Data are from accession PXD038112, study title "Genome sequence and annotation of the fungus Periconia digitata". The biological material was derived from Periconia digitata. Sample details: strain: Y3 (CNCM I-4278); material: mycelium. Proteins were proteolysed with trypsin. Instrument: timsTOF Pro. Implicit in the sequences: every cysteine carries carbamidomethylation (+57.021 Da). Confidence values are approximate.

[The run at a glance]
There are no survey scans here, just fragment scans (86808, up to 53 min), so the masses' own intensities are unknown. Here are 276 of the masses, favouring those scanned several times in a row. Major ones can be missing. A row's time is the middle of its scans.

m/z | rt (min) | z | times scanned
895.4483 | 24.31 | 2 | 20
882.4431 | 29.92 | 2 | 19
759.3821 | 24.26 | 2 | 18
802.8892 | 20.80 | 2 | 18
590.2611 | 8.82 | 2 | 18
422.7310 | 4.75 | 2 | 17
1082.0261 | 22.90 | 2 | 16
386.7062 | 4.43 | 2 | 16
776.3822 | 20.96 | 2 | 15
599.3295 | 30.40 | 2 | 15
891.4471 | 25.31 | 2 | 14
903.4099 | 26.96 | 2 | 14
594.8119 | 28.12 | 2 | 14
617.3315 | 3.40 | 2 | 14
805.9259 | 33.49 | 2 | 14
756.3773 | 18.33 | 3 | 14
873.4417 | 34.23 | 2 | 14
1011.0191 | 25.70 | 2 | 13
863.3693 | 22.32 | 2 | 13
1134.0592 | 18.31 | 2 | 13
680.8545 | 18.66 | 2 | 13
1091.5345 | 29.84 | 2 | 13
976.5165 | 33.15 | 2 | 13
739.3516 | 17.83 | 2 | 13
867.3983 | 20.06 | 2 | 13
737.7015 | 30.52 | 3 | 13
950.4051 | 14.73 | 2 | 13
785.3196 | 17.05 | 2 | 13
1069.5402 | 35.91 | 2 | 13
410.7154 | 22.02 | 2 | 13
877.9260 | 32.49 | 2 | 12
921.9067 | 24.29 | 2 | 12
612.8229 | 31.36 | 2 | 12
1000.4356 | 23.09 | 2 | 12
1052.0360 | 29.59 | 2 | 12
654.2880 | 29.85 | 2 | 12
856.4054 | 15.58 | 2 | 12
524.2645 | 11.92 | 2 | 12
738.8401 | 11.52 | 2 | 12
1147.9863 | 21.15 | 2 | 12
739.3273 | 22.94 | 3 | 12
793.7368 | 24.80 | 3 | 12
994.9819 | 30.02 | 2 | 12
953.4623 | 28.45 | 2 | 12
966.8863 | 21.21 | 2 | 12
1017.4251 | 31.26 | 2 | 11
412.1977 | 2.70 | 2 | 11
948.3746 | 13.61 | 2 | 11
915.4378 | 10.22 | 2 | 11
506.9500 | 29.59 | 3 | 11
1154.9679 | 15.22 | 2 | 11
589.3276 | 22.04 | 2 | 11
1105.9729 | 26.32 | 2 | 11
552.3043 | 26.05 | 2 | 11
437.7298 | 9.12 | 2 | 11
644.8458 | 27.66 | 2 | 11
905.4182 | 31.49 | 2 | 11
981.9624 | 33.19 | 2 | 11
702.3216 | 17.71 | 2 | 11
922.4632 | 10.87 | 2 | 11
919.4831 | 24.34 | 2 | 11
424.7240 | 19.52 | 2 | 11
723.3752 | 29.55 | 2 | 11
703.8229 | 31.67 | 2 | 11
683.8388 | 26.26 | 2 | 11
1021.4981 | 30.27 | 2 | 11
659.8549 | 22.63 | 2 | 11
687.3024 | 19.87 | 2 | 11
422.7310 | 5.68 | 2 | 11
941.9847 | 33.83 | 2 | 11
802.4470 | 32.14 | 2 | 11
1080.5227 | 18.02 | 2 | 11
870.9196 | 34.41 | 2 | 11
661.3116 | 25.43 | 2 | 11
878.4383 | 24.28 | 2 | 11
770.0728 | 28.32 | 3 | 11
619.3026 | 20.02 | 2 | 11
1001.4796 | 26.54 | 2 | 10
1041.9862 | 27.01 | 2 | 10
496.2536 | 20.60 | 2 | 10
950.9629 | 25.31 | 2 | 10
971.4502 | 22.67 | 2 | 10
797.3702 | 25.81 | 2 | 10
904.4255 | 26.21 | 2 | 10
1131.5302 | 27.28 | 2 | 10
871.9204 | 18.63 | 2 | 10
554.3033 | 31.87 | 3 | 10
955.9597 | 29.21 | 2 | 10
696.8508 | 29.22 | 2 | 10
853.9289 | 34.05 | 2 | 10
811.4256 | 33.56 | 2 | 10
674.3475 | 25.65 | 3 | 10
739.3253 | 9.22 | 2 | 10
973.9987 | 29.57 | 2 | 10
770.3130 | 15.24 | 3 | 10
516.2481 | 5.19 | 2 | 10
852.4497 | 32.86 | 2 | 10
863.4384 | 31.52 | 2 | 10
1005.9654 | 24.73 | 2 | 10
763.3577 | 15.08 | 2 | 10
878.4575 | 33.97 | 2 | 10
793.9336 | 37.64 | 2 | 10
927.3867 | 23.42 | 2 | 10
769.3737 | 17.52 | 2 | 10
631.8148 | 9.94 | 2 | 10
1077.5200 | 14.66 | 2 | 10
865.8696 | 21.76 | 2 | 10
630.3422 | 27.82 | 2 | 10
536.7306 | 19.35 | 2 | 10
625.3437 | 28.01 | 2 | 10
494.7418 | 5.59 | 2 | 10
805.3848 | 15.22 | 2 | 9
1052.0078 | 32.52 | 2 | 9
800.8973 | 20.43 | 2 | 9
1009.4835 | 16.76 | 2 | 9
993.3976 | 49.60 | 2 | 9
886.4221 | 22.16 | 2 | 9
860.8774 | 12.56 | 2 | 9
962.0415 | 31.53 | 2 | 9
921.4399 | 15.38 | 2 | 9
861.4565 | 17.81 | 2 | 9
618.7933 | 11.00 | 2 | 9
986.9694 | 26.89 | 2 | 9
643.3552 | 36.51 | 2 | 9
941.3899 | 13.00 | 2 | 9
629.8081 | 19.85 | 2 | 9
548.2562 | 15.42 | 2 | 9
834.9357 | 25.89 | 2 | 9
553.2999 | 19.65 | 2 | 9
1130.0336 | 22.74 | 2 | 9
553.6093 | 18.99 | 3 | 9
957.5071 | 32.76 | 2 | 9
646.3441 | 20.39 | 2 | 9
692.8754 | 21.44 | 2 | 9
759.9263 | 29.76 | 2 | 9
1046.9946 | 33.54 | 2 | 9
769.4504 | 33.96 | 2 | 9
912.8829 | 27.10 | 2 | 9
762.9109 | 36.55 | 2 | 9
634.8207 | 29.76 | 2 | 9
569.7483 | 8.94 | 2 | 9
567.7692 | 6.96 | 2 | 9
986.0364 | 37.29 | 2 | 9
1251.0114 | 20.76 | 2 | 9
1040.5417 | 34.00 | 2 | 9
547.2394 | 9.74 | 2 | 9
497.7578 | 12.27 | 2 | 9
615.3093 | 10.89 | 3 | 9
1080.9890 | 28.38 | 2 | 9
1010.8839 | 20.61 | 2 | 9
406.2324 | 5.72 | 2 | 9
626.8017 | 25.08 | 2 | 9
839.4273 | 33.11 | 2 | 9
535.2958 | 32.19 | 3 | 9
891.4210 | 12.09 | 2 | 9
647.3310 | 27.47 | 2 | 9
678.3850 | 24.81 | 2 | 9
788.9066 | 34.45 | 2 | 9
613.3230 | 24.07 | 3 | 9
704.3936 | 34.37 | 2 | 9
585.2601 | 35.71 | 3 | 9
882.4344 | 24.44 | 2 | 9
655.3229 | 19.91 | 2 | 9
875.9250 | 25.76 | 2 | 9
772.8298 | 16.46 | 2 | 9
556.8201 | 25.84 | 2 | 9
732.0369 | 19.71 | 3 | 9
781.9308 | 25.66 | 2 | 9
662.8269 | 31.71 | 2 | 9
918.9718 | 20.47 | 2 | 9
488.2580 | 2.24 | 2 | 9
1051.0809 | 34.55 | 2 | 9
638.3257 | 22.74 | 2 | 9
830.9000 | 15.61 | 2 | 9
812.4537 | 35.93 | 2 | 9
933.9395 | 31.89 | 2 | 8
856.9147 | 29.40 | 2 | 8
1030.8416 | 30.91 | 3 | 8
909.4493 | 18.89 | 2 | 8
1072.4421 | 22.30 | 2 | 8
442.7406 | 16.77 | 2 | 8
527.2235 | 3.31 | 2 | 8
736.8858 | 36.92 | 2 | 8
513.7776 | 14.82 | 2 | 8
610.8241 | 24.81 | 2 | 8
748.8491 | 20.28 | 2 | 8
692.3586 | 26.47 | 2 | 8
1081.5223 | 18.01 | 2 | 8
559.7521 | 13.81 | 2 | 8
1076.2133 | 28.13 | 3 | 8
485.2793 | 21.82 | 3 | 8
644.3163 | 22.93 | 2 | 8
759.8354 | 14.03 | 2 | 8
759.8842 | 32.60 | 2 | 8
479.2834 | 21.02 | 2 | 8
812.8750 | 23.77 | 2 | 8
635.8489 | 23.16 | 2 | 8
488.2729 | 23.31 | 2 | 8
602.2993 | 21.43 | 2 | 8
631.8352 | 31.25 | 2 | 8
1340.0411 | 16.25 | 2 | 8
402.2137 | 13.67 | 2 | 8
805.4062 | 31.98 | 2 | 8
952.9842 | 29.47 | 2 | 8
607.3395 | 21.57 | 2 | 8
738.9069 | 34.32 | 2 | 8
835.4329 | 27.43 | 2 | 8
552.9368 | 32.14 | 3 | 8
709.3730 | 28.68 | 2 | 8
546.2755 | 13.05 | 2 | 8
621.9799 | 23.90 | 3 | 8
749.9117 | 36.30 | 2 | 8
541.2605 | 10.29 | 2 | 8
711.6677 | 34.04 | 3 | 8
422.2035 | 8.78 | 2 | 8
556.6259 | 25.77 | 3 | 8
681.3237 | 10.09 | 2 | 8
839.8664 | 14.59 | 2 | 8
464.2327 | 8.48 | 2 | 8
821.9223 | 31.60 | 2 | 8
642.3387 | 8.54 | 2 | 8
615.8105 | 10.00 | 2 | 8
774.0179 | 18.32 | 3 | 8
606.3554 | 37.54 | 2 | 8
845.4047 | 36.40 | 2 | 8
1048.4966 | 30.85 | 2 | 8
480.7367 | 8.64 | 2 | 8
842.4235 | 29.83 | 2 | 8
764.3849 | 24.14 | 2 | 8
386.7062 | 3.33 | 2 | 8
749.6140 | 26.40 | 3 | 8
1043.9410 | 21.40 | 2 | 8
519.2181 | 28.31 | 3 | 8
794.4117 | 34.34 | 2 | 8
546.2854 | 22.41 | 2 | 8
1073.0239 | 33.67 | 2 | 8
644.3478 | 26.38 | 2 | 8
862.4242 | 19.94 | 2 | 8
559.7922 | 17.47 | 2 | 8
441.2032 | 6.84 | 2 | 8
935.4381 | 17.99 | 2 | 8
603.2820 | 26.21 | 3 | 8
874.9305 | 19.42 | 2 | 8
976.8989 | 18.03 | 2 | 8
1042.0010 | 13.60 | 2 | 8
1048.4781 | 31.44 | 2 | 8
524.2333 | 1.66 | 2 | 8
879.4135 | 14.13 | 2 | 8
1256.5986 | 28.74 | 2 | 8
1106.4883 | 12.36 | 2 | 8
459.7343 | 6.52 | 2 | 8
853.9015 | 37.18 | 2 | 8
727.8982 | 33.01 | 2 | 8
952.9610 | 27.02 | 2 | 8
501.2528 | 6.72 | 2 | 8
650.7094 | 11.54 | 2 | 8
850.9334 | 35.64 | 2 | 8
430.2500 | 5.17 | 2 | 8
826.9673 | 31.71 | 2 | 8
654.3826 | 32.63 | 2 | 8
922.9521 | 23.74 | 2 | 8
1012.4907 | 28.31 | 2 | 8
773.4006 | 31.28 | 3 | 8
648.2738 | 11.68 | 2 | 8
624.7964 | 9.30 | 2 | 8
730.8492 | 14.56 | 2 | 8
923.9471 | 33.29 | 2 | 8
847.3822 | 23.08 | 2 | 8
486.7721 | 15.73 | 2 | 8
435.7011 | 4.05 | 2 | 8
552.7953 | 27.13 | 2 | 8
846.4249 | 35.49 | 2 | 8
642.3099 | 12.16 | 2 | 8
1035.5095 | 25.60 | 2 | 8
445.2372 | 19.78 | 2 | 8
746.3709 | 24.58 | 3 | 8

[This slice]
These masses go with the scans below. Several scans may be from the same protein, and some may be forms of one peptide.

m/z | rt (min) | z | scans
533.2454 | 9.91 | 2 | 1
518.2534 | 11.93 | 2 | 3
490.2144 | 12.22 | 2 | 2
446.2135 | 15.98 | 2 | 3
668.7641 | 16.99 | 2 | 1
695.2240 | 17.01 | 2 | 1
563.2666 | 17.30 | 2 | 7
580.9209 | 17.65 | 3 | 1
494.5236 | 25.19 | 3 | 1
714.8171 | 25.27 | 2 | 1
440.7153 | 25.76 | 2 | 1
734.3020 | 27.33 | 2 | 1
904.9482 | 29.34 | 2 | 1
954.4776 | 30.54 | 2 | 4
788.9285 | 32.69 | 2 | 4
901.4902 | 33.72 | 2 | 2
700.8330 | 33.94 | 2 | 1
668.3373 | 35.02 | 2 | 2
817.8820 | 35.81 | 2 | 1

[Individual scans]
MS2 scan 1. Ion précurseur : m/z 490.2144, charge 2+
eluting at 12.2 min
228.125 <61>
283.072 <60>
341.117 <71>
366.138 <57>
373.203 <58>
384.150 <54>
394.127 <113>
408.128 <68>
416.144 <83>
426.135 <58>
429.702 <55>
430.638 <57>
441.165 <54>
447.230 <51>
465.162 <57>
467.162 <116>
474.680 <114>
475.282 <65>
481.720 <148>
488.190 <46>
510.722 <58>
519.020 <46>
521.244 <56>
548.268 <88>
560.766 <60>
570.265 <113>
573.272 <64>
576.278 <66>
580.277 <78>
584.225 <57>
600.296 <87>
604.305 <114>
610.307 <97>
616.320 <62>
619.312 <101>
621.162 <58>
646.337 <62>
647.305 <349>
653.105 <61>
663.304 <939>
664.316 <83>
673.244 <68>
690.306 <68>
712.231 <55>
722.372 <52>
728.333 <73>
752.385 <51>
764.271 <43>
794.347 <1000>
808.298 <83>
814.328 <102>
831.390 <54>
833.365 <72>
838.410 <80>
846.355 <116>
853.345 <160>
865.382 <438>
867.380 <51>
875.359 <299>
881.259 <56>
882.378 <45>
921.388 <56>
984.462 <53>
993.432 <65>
Explained peaks: 447.230: y3 +WNK | 576.278: y4 +E | 663.304: y5 +S | 794.347: y6 +M | 865.382: y7 +A
Shortlist:
1. NAMSEWNK (prob. 99%)
From: Uncharacterized protein (PDIGIT_LOCUS7225, A0A9W4UDG2)

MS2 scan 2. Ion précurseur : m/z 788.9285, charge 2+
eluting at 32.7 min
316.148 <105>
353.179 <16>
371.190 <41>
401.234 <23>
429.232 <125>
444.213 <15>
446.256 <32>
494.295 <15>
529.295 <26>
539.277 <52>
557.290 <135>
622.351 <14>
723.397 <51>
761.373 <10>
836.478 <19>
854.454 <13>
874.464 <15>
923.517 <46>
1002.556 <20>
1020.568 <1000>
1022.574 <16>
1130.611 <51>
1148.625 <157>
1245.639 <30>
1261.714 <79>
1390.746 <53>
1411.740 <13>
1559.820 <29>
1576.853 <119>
Explained peaks: 494.295: y4 | 622.351: y5 +Q | 723.397: y6 +T | 836.478: y7 +L | 923.517: y8 +S | 1020.568: y9 +P | 1148.625: y10 +Q | 1261.714: y11 +L | 1390.746: y12 +E | 316.148: b3 +SVE | 429.232: b4 +L | 557.290: b5 +Q | 854.454: b8 +PSL | 1002.556: y9-H2O | 1130.611: y10-H2O | 539.277: b5-H2O | 401.234: a4 | 529.295: a5 | 1576.853: precursor | 353.179: int(ELQ-H2O) | 371.190: int(ELQ)
Shortlist:
1. SVELQPSLTQSFIK (prob. 99%)
From: Uncharacterized protein (PDIGIT_LOCUS7225, A0A9W4UDG2)

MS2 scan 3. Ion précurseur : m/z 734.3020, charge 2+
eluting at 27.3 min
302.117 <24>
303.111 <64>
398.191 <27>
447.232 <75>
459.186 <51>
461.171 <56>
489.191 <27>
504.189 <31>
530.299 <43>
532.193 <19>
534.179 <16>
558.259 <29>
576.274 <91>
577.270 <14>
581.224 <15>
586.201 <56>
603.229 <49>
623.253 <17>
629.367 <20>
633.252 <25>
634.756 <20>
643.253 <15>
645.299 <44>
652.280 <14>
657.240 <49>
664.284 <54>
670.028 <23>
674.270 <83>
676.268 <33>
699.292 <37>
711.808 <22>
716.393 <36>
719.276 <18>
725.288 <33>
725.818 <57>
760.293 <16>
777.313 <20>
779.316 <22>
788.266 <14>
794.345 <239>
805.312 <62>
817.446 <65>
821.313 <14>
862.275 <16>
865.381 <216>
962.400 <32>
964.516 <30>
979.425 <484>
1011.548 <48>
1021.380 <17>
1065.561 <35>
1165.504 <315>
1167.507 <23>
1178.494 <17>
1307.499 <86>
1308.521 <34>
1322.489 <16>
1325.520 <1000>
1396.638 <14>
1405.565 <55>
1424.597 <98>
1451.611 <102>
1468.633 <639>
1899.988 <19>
Compared with scan 1, this peptide measures about 488.18 Da heavier. The peaks in common include scan 1's y3, y4, y6 and y7.
Explained peaks: 447.232: y3 +WNK | 576.274: y4 +E | 794.345: y6 +MS | 865.381: y7 +A | 979.425: y8 +N | 1165.504: y9 +W | 1325.520: y10 +C | 303.111: b3 +AAC | 489.191: b4 +W | 603.229: b5 +N | 674.270: b6 +A | 805.312: b7 +M | 1021.380: b9 +SE | 558.259: y4-H2O | 645.299: y5-H2O | 777.313: y6-NH3 | 962.400: y8-NH3 | 586.201: b5-NH3 | 657.240: b6-NH3 | 532.193: int(ACWN)
Shortlist:
1. AACWNAMSEWNK (prob. 99%)
From: Uncharacterized protein (PDIGIT_LOCUS7225, A0A9W4UDG2)

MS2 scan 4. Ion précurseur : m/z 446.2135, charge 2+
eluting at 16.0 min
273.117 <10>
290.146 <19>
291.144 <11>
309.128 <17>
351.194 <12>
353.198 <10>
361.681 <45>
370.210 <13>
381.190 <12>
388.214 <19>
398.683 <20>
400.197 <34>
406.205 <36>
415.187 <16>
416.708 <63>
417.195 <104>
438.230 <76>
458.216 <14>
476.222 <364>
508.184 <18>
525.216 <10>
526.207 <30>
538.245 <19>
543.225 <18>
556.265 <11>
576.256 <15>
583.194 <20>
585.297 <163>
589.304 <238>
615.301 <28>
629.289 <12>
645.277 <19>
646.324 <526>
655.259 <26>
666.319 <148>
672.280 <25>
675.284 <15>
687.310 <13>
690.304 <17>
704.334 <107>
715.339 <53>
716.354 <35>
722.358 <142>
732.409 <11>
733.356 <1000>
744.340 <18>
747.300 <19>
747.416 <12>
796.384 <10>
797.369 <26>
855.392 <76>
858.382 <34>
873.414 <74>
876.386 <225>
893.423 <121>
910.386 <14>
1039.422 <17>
Explained peaks: 290.146: y2 +DR | 476.222: y3 +W | 589.304: y4 +L | 646.324: y5 +G | 733.356: y6 +S | 273.117: y2-NH3 | 458.216: y3-H2O | 715.339: y6-H2O
Shortlist:
1. GTSGLWDR (prob. 99%)
From: Uncharacterized protein (PDIGIT_LOCUS7225, A0A9W4UDG2)

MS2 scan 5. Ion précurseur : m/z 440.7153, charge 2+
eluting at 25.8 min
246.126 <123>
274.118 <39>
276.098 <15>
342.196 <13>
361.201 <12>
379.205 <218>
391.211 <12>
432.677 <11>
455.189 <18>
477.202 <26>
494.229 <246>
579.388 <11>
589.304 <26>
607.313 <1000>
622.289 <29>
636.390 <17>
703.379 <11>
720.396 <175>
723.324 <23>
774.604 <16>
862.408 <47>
Explained peaks: 379.205: y3 +GFR | 494.229: y4 +D | 607.313: y5 +I | 720.396: y6 +I | 274.118: b2 +CI | 477.202: y4-NH3 | 589.304: y5-H2O | 246.126: a2 | 342.196: int(IID)
Shortlist:
1. CIIDGFR (prob. 99%)
From: Uncharacterized protein (PDIGIT_LOCUS7225, A0A9W4UDG2)

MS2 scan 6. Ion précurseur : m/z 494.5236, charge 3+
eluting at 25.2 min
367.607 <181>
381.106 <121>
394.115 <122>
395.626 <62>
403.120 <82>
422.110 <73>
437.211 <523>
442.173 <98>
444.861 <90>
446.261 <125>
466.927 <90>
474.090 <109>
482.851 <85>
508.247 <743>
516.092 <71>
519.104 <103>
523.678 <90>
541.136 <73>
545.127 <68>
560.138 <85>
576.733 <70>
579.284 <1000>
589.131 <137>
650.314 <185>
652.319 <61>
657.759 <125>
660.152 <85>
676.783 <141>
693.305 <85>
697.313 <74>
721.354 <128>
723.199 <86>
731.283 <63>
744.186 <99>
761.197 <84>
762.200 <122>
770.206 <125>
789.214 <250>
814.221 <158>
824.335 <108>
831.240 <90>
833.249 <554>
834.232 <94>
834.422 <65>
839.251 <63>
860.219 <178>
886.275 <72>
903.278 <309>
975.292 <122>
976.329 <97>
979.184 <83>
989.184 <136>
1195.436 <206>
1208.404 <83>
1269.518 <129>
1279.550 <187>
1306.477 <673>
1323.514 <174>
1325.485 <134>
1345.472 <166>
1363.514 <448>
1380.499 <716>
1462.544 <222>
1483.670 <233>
Explained peaks: 437.211: y3 +FDR | 508.247: y4 +A | 579.284: y5 +A | 650.314: y6 +A | 721.354: y7 +A | 1380.499: y13 | 761.197: b7 | 903.278: b9 +AA | 886.275: y8-NH3 | 1306.477: y12-NH3 | 814.221: b8-H2O
Shortlist:
1. TGEGYAEAAAAFDR with an iron(III) ion in place of three protons (+52.911 Da) (unlocalised) (prob. 40%)
From: Uncharacterized protein (PDIGIT_LOCUS7225, A0A9W4UDG2), if the peptide is right

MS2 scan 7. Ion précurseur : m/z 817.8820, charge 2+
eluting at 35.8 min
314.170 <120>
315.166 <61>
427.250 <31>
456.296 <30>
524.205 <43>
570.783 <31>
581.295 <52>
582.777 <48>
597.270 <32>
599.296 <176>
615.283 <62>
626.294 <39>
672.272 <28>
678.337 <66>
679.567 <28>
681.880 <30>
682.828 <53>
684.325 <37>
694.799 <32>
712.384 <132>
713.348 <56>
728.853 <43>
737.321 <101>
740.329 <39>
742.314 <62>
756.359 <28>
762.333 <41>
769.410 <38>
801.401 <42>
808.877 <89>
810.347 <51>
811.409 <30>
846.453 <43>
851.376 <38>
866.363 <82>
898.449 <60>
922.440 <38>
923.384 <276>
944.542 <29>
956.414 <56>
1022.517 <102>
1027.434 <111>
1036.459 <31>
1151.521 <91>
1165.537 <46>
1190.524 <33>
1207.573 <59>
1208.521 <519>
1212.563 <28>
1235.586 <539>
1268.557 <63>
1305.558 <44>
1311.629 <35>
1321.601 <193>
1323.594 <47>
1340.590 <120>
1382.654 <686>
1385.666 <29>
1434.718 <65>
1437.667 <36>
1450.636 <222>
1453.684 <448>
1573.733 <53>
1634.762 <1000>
Explained peaks: 737.321: y6 | 866.363: y7 +E | 923.384: y8 +G | 1036.459: y9 +L | 1208.521: y11 +GD | 1321.601: y12 +L | 1450.636: y13 +E | 314.170: b3 +ALE | 427.250: b4 +L | 599.296: b6 +GD | 712.384: b7 +L | 769.410: b8 +G | 898.449: b9 +E | 582.777: b11++ +HE | 1235.586: b12 +A | 1382.654: b13 +F | 1453.684: b14 +A | 581.295: b6-H2O | 682.828: b13-H2O++ | 808.877: precursor-H2O++ | 1634.762: precursor
Shortlist:
1. ALELGDLGEHEAFAY (prob. 99%)
From: Uncharacterized protein (PDIGIT_LOCUS7225, A0A9W4UDG2)

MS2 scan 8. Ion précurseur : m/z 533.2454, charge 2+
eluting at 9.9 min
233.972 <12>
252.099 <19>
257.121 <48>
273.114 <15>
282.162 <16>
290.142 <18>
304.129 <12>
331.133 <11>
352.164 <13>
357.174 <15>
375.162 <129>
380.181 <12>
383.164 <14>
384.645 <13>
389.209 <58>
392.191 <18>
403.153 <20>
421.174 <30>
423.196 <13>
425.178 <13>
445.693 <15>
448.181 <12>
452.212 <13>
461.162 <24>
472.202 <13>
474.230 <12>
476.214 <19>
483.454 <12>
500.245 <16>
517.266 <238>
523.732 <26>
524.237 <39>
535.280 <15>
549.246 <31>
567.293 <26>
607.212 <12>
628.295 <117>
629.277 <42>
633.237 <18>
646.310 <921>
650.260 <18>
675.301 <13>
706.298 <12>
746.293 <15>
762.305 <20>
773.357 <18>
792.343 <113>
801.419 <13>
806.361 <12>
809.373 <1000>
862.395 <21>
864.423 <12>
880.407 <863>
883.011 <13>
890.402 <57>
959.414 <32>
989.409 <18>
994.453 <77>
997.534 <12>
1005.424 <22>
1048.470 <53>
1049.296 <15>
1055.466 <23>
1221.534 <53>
Explained peaks: 290.142: y2 +DR | 389.209: y3 +V | 517.266: y4 +Q | 646.310: y5 +E | 809.373: y6 +Y | 880.407: y7 +A | 994.453: y8 +N | 257.121: b3 +ANA | 273.114: y2-NH3 | 500.245: y4-NH3 | 628.295: y5-H2O | 629.277: y5-NH3 | 792.343: y6-NH3 | 862.395: y7-H2O | 403.153: b4-NH3 | 524.237: precursor-H2O++ | 357.174: int(EQV) | 472.202: int(EQVD)
Shortlist:
1. ANAYEQVDR (prob. 99%)
From: Uncharacterized protein (PDIGIT_LOCUS7225, A0A9W4UDG2)

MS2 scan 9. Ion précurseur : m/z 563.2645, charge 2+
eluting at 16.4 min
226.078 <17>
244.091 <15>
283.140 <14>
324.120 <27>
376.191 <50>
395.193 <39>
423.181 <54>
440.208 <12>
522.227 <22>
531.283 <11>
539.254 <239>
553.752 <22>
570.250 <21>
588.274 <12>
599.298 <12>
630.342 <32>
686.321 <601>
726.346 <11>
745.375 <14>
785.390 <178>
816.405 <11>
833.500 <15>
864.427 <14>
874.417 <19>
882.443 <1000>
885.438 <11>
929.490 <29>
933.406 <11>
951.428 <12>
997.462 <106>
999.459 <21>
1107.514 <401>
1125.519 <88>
Explained peaks: 376.191: y3 +SNR | 539.254: y4 +Y | 686.321: y5 +F | 785.390: y6 +V | 882.443: y7 +P | 997.462: y8 +D | 244.091: b2 +QD | 440.208: b4 +PV | 522.227: y4-NH3 | 864.427: y7-H2O | 226.078: b2-H2O | 324.120: b3-NH3 | 423.181: b4-NH3 | 570.250: b5-NH3 | 933.406: b8-H2O | 1125.519: precursor
Shortlist:
1. QDPVFYSNR (prob. 99%)
From: Uncharacterized protein (PDIGIT_LOCUS7225, A0A9W4UDG2)

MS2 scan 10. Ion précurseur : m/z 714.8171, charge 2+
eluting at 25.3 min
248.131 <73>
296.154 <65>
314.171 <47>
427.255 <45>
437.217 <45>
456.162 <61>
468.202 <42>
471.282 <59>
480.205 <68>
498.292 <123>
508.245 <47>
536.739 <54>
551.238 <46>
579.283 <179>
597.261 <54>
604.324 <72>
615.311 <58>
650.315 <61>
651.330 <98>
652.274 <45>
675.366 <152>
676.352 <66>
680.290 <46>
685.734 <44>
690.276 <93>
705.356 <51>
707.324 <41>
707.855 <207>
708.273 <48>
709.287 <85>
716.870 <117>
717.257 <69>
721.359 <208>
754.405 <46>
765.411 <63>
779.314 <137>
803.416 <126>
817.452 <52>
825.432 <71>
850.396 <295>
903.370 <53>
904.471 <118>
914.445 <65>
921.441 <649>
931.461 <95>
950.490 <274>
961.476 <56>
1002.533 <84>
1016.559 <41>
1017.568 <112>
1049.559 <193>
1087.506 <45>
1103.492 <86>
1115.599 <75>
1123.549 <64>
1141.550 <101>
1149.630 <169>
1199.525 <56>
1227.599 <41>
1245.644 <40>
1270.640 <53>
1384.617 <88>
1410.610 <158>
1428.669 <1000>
Explained peaks: 437.217: y3 +FDR | 508.245: y4 +A | 579.283: y5 +A | 650.315: y6 +A | 721.359: y7 +A | 850.396: y8 +E | 921.441: y9 +A | 1141.550: y11 +GY | 708.273: b7 | 779.314: b8 +A | 690.276: b7-H2O | 903.370: b10-H2O
Shortlist:
1. TGEGYAEAAAAFDR (prob. 99%)
From: Uncharacterized protein (PDIGIT_LOCUS7225, A0A9W4UDG2)

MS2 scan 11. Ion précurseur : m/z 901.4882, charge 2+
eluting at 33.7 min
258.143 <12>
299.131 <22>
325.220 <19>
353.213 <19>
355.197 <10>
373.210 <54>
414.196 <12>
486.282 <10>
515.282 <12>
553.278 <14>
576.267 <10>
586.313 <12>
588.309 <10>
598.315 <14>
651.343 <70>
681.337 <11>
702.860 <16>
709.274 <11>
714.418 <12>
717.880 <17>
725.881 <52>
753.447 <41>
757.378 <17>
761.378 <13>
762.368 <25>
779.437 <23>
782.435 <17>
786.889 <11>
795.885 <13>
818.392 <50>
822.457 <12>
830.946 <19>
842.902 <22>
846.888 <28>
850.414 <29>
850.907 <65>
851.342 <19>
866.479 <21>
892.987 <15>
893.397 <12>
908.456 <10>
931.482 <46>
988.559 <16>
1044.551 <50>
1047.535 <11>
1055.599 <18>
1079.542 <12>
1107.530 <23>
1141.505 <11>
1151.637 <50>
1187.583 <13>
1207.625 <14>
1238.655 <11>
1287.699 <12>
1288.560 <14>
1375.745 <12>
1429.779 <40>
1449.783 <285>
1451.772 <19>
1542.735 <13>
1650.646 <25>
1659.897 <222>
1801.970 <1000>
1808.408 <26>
Explained peaks: 373.210: y3 +PEK | 753.447: y7 | 1151.637: y11 | 1238.655: y12 +S | 1449.783: y14 +PN | 1659.897: y16 +PL | 353.213: b4 | 651.343: b7 +PNS | 1429.779: b15 | 258.143: y2-H2O | 355.197: y3-H2O | 325.220: a4 | 892.987: precursor-NH3++ | 1801.970: precursor | 299.131: int(PNS)
Shortlist:
1. AAPLPNSPGPFPVAIPEK (prob. 90%)
From: Uncharacterized protein (PDIGIT_LOCUS7225, A0A9W4UDG2)

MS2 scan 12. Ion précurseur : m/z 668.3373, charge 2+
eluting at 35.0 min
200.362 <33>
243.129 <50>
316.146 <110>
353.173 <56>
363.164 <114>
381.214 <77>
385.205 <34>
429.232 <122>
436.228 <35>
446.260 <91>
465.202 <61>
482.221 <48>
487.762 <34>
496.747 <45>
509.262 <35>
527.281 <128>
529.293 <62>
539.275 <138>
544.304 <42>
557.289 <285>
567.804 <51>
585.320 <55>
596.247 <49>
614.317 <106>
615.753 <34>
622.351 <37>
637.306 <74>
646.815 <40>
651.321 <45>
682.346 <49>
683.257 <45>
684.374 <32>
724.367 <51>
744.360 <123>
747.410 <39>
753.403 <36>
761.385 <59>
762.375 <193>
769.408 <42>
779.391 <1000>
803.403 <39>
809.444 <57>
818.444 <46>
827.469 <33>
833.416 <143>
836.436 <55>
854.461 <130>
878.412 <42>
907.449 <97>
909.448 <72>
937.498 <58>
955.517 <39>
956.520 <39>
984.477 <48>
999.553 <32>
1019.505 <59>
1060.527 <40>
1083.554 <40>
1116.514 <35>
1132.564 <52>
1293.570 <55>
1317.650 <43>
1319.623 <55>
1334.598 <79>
Against scan 2, this peptide measures about 241.18 Da lighter. Recurring here: that scan's b3, b4, b5 and b8. Moved by the same mass: scan 2's y6 to 482.221 (y4 here), y8 to 682.346 (y6 here), y9 to 779.391 (y7 here), y10 to 907.449 (y8 here).
Explained peaks: 482.221: y4 | 682.346: y6 +SL | 779.391: y7 +P | 907.449: y8 +Q | 316.146: b3 +SVE | 429.232: b4 +L | 557.289: b5 +Q | 854.461: b8 +PSL | 955.517: b9 +T | 1083.554: b10 +Q | 363.164: y3-H2O | 465.202: y4-NH3 | 761.385: y7-H2O | 762.375: y7-NH3 | 1132.564: y10-NH3 | 539.275: b5-H2O | 836.436: b8-H2O | 937.498: b9-H2O | 529.293: a5 | 527.281: int(PSLTQ) | 956.520: b9 13C
Shortlist:
1. SVELQPSLTQSF (prob. 99%)
From: Uncharacterized protein (PDIGIT_LOCUS7225, A0A9W4UDG2)

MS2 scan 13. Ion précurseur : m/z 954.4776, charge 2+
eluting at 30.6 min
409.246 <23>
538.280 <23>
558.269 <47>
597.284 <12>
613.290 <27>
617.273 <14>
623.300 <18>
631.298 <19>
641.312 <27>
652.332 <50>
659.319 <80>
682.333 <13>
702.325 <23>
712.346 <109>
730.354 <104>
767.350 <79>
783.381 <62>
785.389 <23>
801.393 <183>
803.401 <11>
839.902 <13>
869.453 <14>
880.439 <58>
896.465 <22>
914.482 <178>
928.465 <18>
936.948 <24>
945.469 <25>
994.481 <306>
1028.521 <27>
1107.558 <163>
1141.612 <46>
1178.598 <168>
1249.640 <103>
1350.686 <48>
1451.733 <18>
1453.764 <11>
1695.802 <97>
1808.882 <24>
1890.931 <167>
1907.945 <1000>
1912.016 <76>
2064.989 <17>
Explained peaks: 409.246: y3 +YVK | 538.280: y4 +E | 652.332: y5 +N | 767.350: y6 +D | 880.439: y7 +L | 994.481: y8 +N | 1107.558: y9 +I | 1178.598: y10 +A | 1249.640: y11 +A | 1350.686: y12 +T | 1451.733: y13 +T | 1695.802: y15 +ED | 1808.882: y16 +I | 558.269: b5 | 659.319: b6 +T | 730.354: b7 +A | 801.393: b8 +A | 914.482: b9 +I | 1028.521: b10 +N | 1141.612: b11 +L | 839.902: y15-NH3++ | 641.312: b6-H2O | 712.346: b7-H2O | 783.381: b8-H2O | 896.465: b9-H2O | 945.469: precursor-H2O++ | 1907.945: precursor
Shortlist:
1. VIEDTTAAINLDNEYVK (prob. 99%)
From: Uncharacterized protein (PDIGIT_LOCUS7225, A0A9W4UDG2)

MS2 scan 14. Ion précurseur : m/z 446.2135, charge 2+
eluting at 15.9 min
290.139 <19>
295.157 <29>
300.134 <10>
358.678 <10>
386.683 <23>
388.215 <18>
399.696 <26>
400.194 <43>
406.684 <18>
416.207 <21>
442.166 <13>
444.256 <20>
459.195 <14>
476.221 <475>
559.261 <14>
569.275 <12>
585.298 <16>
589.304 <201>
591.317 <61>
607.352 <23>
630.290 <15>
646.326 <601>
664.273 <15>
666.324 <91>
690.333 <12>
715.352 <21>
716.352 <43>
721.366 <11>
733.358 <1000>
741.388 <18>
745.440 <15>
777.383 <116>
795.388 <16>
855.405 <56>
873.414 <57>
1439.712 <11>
Same precursor as scan 4 and at about the same time. Recurring here: scan 4's y3, y4, y5 and y6.
Explained peaks: 476.221: y3 +WDR | 589.304: y4 +L | 295.157: y4++ | 646.326: y5 +G | 733.358: y6 +S | 416.207: b5 | 459.195: y3-NH3 | 715.352: y6-H2O | 388.215: a5
Shortlist:
1. GTSGLWDR (prob. 99%)
From: Uncharacterized protein (PDIGIT_LOCUS7225, A0A9W4UDG2)

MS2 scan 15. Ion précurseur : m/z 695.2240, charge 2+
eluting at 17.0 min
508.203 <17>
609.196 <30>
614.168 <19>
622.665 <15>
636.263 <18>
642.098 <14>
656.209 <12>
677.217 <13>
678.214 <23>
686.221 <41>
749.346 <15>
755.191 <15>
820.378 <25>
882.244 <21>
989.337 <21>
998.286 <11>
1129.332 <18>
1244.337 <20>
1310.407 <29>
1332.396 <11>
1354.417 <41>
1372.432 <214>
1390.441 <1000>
Explained peaks: 508.203: y4 | 636.263: y5 +Q | 749.346: y6 +L | 820.378: y7 +A | 609.196: y10++ +NDD[+52.9115] | 1332.396: y11 +D | 882.244: b8 | 686.221: precursor-H2O++
Shortlist:
1. GDNDDALQDMDK, carrying an iron(III) ion in place of three protons (+52.911 Da) at an undetermined site (prob. 40%)
From: Uncharacterized protein (PDIGIT_LOCUS7225, A0A9W4UDG2), if the peptide is right

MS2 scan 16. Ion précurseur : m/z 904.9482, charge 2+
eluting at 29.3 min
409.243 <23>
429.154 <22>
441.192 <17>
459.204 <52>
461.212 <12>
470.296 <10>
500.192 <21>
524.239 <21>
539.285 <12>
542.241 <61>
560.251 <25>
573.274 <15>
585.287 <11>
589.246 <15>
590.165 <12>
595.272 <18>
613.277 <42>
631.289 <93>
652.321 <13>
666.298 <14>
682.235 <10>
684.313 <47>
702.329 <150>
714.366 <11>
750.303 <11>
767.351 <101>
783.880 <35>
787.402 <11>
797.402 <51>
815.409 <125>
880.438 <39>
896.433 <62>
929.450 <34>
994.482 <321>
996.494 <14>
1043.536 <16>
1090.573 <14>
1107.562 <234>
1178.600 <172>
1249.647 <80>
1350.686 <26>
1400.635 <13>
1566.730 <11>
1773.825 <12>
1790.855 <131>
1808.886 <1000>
Compared with scan 13, the neutral mass is about 99.06 Da lighter. The peaks in common include that scan's y5, y6, y7, y8, y9, y10, y11 and y12. Shifted by that mass: that scan's b5 to 459.204 (b4 here), b6 to 560.251 (b5 here), b7 to 631.289 (b6 here), b8 to 702.329 (b7 here), b9 to 815.409 (b8 here).
Explained peaks: 409.243: y3 +YVK | 652.321: y5 +NE | 767.351: y6 +D | 880.438: y7 +L | 994.482: y8 +N | 1107.562: y9 +I | 1178.600: y10 +A | 1249.647: y11 +A | 1350.686: y12 +T | 1566.730: y14 +DT | 783.880: y14++ | 459.204: b4 | 560.251: b5 +T | 631.289: b6 +A | 702.329: b7 +A | 815.409: b8 +I | 929.450: b9 +N | 1400.635: b13 | 441.192: b4-H2O | 542.241: b5-H2O | 613.277: b6-H2O | 684.313: b7-H2O | 797.402: b8-H2O | 896.433: precursor-NH3++ | 1808.886: precursor
Shortlist:
1. IEDTTAAINLDNEYVK (prob. 99%)
From: Uncharacterized protein (PDIGIT_LOCUS7225, A0A9W4UDG2)

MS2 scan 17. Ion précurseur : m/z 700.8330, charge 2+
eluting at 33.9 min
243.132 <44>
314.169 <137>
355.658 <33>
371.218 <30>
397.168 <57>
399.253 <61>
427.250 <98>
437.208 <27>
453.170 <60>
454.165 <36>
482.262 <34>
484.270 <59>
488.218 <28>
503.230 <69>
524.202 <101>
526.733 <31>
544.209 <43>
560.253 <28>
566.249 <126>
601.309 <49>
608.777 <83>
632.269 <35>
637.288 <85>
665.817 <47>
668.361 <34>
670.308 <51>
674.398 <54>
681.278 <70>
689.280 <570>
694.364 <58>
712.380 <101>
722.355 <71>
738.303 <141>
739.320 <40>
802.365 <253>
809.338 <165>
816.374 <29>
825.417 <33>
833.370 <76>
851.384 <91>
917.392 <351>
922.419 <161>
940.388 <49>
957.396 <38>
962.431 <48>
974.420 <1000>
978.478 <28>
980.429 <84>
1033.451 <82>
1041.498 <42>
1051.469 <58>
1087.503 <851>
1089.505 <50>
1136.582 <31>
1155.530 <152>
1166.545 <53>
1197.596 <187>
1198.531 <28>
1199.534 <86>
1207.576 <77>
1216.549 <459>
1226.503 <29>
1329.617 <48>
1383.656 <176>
Compared with scan 7, this peptide measures about 234.10 Da lighter. Shared peaks include that scan's b3, b4 and b7. Moved by the same mass: that scan's y6 to 503.230 (y4 here), y7 to 632.269 (y5 here), y8 to 689.280 (y6 here), y9 to 802.365 (y7 here), y11 to 974.420 (y9 here).
Explained peaks: 503.230: y4 | 632.269: y5 +E | 689.280: y6 +G | 802.365: y7 +L | 917.392: y8 +D | 974.420: y9 +G | 1087.503: y10 +L | 1216.549: y11 +E | 608.777: y11++ | 1329.617: y12 +L | 314.169: b3 +ALE | 427.250: b4 +L | 484.270: b5 +G | 712.380: b7 +DL | 1198.531: y11-H2O | 694.364: b7-H2O | 243.132: int(LE) | 437.208: int(LGEH) | 453.170: int(GEHE)
Shortlist:
1. ALELGDLGEHEAF (prob. 99%)
From: Uncharacterized protein (PDIGIT_LOCUS7225, A0A9W4UDG2)

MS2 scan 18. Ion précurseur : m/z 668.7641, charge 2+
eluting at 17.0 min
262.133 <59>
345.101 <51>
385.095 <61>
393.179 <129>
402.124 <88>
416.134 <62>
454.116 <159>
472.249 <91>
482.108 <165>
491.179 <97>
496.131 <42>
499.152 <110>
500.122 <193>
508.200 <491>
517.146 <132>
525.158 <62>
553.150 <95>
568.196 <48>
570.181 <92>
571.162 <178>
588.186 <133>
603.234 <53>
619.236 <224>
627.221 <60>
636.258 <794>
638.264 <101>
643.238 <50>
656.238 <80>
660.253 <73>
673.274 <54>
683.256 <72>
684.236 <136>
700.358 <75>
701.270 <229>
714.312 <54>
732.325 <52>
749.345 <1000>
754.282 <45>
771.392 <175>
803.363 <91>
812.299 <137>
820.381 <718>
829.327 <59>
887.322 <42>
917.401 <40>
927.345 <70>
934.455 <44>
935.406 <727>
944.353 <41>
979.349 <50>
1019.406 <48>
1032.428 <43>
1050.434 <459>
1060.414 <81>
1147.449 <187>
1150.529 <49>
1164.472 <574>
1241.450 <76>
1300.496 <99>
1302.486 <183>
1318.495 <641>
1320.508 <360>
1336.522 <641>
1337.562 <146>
Explained peaks: 393.179: y3 +MDK | 508.200: y4 +D | 636.258: y5 +Q | 749.345: y6 +L | 820.381: y7 +A | 935.406: y8 +D | 1050.434: y9 +D | 1164.472: y10 +N | 402.124: b4 | 517.146: b5 +D | 588.186: b6 +A | 701.270: b7 +L | 829.327: b8 +Q | 944.353: b9 +D | 491.179: y4-NH3 | 619.236: y5-NH3 | 732.325: y6-NH3 | 803.363: y7-NH3 | 917.401: y8-H2O | 1032.428: y9-H2O | 1147.449: y10-NH3 | 385.095: b4-NH3 | 500.122: b5-NH3 | 570.181: b6-H2O | 571.162: b6-NH3 | 683.256: b7-H2O | 684.236: b7-NH3 | 812.299: b8-NH3 | 673.274: a7 | 660.253: precursor-NH3++ | 1336.522: precursor | 345.101: int(DND)
Shortlist:
1. GDNDDALQDMDK (prob. 99%)
From: Uncharacterized protein (PDIGIT_LOCUS7225, A0A9W4UDG2)

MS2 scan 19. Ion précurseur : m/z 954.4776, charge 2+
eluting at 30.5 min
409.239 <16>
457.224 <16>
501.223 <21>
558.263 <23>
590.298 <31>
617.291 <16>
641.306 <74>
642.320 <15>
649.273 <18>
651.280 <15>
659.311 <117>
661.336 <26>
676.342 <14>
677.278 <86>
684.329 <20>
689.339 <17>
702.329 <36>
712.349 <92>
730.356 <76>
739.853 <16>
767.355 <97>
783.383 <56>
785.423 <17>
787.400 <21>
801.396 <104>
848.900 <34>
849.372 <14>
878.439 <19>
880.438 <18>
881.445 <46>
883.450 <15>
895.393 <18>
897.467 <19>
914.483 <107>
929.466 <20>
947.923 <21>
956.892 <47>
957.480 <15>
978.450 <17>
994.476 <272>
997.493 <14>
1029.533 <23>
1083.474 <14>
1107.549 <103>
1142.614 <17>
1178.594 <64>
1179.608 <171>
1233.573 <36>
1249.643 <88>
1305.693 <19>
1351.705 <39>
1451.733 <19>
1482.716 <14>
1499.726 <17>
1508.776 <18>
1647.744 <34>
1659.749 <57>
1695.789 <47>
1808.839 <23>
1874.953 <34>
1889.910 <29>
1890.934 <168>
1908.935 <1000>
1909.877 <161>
The same precursor as scan 13 and at about the same time. The peaks in common include scan 13's y6, y7, y8, y9, y10, y11, y13 and y15.
Explained peaks: 409.239: y3 +YVK | 767.355: y6 +DNE | 880.438: y7 +L | 994.476: y8 +N | 1107.549: y9 +I | 1178.594: y10 +A | 1249.643: y11 +A | 1451.733: y13 +TT | 1695.789: y15 +ED | 457.224: b4 | 558.263: b5 +T | 659.311: b6 +T | 730.356: b7 +A | 801.396: b8 +A | 914.483: b9 +I | 1499.726: b14 | 641.306: b6-H2O | 712.349: b7-H2O | 783.383: b8-H2O | 1482.716: b14-NH3
Shortlist:
1. VIEDTTAAINLDNEYVK (prob. 99%)
From: Uncharacterized protein (PDIGIT_LOCUS7225, A0A9W4UDG2)

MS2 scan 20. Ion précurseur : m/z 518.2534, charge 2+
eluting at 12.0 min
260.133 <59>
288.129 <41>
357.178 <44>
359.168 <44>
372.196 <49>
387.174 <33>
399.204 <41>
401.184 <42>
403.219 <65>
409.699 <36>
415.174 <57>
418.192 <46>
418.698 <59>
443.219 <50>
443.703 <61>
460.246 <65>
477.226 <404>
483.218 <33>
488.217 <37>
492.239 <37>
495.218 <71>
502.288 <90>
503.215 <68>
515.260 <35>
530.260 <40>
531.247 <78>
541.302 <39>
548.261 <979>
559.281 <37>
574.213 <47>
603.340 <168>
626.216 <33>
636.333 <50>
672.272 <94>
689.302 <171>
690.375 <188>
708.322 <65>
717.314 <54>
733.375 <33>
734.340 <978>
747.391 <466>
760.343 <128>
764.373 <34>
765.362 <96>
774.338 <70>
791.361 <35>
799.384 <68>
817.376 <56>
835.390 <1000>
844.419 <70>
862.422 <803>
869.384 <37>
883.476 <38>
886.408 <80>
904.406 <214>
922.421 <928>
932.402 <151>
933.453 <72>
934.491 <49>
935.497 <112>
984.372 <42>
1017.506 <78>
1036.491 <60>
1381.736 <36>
Explained peaks: 477.226: y4 | 548.261: y5 +A | 734.340: y6 +W | 835.390: y7 +T | 418.192: y7++ | 922.421: y8 +S | 559.281: b5 | 530.260: y5-H2O | 717.314: y6-NH3 | 817.376: y7-H2O | 904.406: y8-H2O | 288.129: int(TW) | 359.168: int(TWA)
Shortlist:
1. LSTWASENK (prob. 99%)
From: Uncharacterized protein (PDIGIT_LOCUS7225, A0A9W4UDG2)

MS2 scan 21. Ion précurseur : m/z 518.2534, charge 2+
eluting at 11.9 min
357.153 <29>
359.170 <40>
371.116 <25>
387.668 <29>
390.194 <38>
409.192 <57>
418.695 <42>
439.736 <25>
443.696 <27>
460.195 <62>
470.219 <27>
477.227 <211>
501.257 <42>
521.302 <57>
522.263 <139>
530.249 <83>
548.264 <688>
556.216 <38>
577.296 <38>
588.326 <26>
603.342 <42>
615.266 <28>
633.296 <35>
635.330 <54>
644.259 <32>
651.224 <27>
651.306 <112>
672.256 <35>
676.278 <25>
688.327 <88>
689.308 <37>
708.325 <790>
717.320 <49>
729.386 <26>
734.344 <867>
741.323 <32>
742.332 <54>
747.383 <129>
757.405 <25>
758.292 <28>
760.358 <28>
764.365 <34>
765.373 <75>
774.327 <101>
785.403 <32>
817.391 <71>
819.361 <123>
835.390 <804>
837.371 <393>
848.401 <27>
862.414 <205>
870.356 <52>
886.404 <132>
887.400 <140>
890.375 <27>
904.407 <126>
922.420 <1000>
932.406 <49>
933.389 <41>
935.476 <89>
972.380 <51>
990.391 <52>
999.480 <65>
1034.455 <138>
The same precursor as scan 20 and at about the same time. Recurring here: that scan's y4, y5, y6, y7 and y8.
Explained peaks: 390.194: y3 +ENK | 477.227: y4 +S | 548.264: y5 +A | 734.344: y6 +W | 835.390: y7 +T | 922.420: y8 +S | 530.249: y5-H2O | 717.320: y6-NH3 | 409.192: y7-H2O++ | 904.407: y8-H2O | 359.170: int(TWA)
Shortlist:
1. LSTWASENK (prob. 99%)
From: Uncharacterized protein (PDIGIT_LOCUS7225, A0A9W4UDG2)

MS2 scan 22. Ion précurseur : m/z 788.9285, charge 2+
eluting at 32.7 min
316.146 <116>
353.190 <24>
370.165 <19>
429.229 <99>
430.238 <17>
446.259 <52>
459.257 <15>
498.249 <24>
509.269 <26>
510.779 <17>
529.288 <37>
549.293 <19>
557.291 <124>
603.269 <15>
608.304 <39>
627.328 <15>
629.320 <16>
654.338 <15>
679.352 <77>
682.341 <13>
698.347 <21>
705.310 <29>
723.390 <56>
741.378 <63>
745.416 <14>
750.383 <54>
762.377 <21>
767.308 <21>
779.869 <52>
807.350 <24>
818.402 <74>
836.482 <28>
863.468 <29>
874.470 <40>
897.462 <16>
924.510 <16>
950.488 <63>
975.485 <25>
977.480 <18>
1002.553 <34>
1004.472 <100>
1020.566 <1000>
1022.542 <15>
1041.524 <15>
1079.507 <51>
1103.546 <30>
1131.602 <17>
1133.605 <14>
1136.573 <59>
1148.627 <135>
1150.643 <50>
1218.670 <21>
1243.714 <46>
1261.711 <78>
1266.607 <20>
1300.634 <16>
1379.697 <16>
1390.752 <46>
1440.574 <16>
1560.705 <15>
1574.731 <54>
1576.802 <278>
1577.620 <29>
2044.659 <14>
The same precursor as scan 2 and at about the same time. The peaks in common include scan 2's b4, b5, y6, y7, y9, y10, y11 and y12.
Explained peaks: 723.390: y6 | 836.482: y7 +L | 1020.566: y9 +PS | 510.779: y9++ | 1148.627: y10 +Q | 1261.711: y11 +L | 1390.752: y12 +E | 745.416: y13++ +V | 316.146: b3 +SVE | 429.229: b4 +L | 557.291: b5 +Q | 654.338: b6 +P | 741.378: b7 +S | 1002.553: y9-H2O | 1131.602: y10-NH3 | 1243.714: y11-H2O | 1300.634: b12-NH3
Shortlist:
1. SVELQPSLTQSFIK (prob. 99%)
From: Uncharacterized protein (PDIGIT_LOCUS7225, A0A9W4UDG2)

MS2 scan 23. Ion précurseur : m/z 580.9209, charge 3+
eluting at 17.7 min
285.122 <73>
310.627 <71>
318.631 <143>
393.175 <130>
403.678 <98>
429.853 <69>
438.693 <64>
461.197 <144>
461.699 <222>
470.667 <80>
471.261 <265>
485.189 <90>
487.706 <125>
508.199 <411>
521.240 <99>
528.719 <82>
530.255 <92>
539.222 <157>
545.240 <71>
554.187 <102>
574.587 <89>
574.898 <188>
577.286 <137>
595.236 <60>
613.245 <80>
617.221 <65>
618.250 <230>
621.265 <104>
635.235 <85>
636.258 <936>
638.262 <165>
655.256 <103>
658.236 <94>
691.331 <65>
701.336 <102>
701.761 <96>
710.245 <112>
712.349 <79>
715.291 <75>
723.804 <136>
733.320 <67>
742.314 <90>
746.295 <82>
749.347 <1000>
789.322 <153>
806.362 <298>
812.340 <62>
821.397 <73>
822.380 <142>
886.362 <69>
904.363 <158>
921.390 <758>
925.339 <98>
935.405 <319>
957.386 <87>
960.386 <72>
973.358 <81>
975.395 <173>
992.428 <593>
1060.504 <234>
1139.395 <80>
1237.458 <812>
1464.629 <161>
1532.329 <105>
Relative to scan 18, the neutral mass is about 404.23 Da heavier. The peaks in common include that scan's y3, y4, y5, y6 and y8. Moved by the same mass: scan 18's b4 to 806.362 (b7 here), b5 to 921.390 (b8 here), b6 to 992.428 (b9 here).
Explained peaks: 393.175: y3 +MDK | 508.199: y4 +D | 636.258: y5 +Q | 318.631: y5++ | 749.347: y6 +L | 935.405: y8 +DA | 1464.629: y13 | 577.286: b5 | 691.331: b6 +N | 806.362: b7 +D | 403.678: b7++ | 921.390: b8 +D | 461.197: b8++ | 992.428: b9 +A | 618.250: y5-H2O | 723.804: y13-H2O++ | 904.363: b8-NH3 | 975.395: b9-NH3 | 487.706: b9-H2O++ | 789.322: b14-NH3++
Shortlist:
1. YLKGDNDDALQDMDK (prob. 99%)
From: Uncharacterized protein (PDIGIT_LOCUS7225, A0A9W4UDG2)

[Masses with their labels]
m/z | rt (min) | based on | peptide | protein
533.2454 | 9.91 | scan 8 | ANAYEQVDR | Uncharacterized protein (A0A9W4UDG2)
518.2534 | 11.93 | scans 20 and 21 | LSTWASENK | Uncharacterized protein (A0A9W4UDG2)
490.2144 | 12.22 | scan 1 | NAMSEWNK | Uncharacterized protein (A0A9W4UDG2)
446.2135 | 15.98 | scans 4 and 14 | GTSGLWDR | Uncharacterized protein (A0A9W4UDG2)
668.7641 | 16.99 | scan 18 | GDNDDALQDMDK | Uncharacterized protein (A0A9W4UDG2)
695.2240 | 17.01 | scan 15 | GDNDDALQDMDK + an iron(III) ion in place of three protons (+52.911 Da) (site open) (only a guess) | Uncharacterized protein (A0A9W4UDG2), if the peptide is right
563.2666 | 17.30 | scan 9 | QDPVFYSNR | Uncharacterized protein (A0A9W4UDG2)
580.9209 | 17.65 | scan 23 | YLKGDNDDALQDMDK | Uncharacterized protein (A0A9W4UDG2)
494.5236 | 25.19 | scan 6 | TGEGYAEAAAAFDR with an iron(III) ion in place of three protons (+52.911 Da) (unlocalised) (only a guess) | Uncharacterized protein (A0A9W4UDG2), if the peptide is right
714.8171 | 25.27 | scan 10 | TGEGYAEAAAAFDR | Uncharacterized protein (A0A9W4UDG2)
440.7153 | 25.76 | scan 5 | CIIDGFR | Uncharacterized protein (A0A9W4UDG2)
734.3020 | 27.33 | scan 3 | AACWNAMSEWNK | Uncharacterized protein (A0A9W4UDG2)
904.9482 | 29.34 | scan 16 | IEDTTAAINLDNEYVK | Uncharacterized protein (A0A9W4UDG2)
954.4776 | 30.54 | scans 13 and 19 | VIEDTTAAINLDNEYVK | Uncharacterized protein (A0A9W4UDG2)
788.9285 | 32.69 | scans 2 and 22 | SVELQPSLTQSFIK | Uncharacterized protein (A0A9W4UDG2)
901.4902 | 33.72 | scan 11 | AAPLPNSPGPFPVAIPEK | Uncharacterized protein (A0A9W4UDG2)
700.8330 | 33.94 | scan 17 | ALELGDLGEHEAF | Uncharacterized protein (A0A9W4UDG2)
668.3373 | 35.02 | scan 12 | SVELQPSLTQSF | Uncharacterized protein (A0A9W4UDG2)
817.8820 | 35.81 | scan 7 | ALELGDLGEHEAFAY | Uncharacterized protein (A0A9W4UDG2)

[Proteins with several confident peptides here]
- Scans 1, 2, 3, 4, 5, 7, 8, 9, 10, 11, 12, 13, 14, 16, 17, 18, 19, 20, 21, 22 and 23: 17 peptides of Uncharacterized protein (PDIGIT_LOCUS7225, A0A9W4UDG2). These scans cover residues 5-39, 169-206, 212-220, 232-238, 317-345 and 353-381 of its 629 residues. Scans 6 and 15 may belong here too.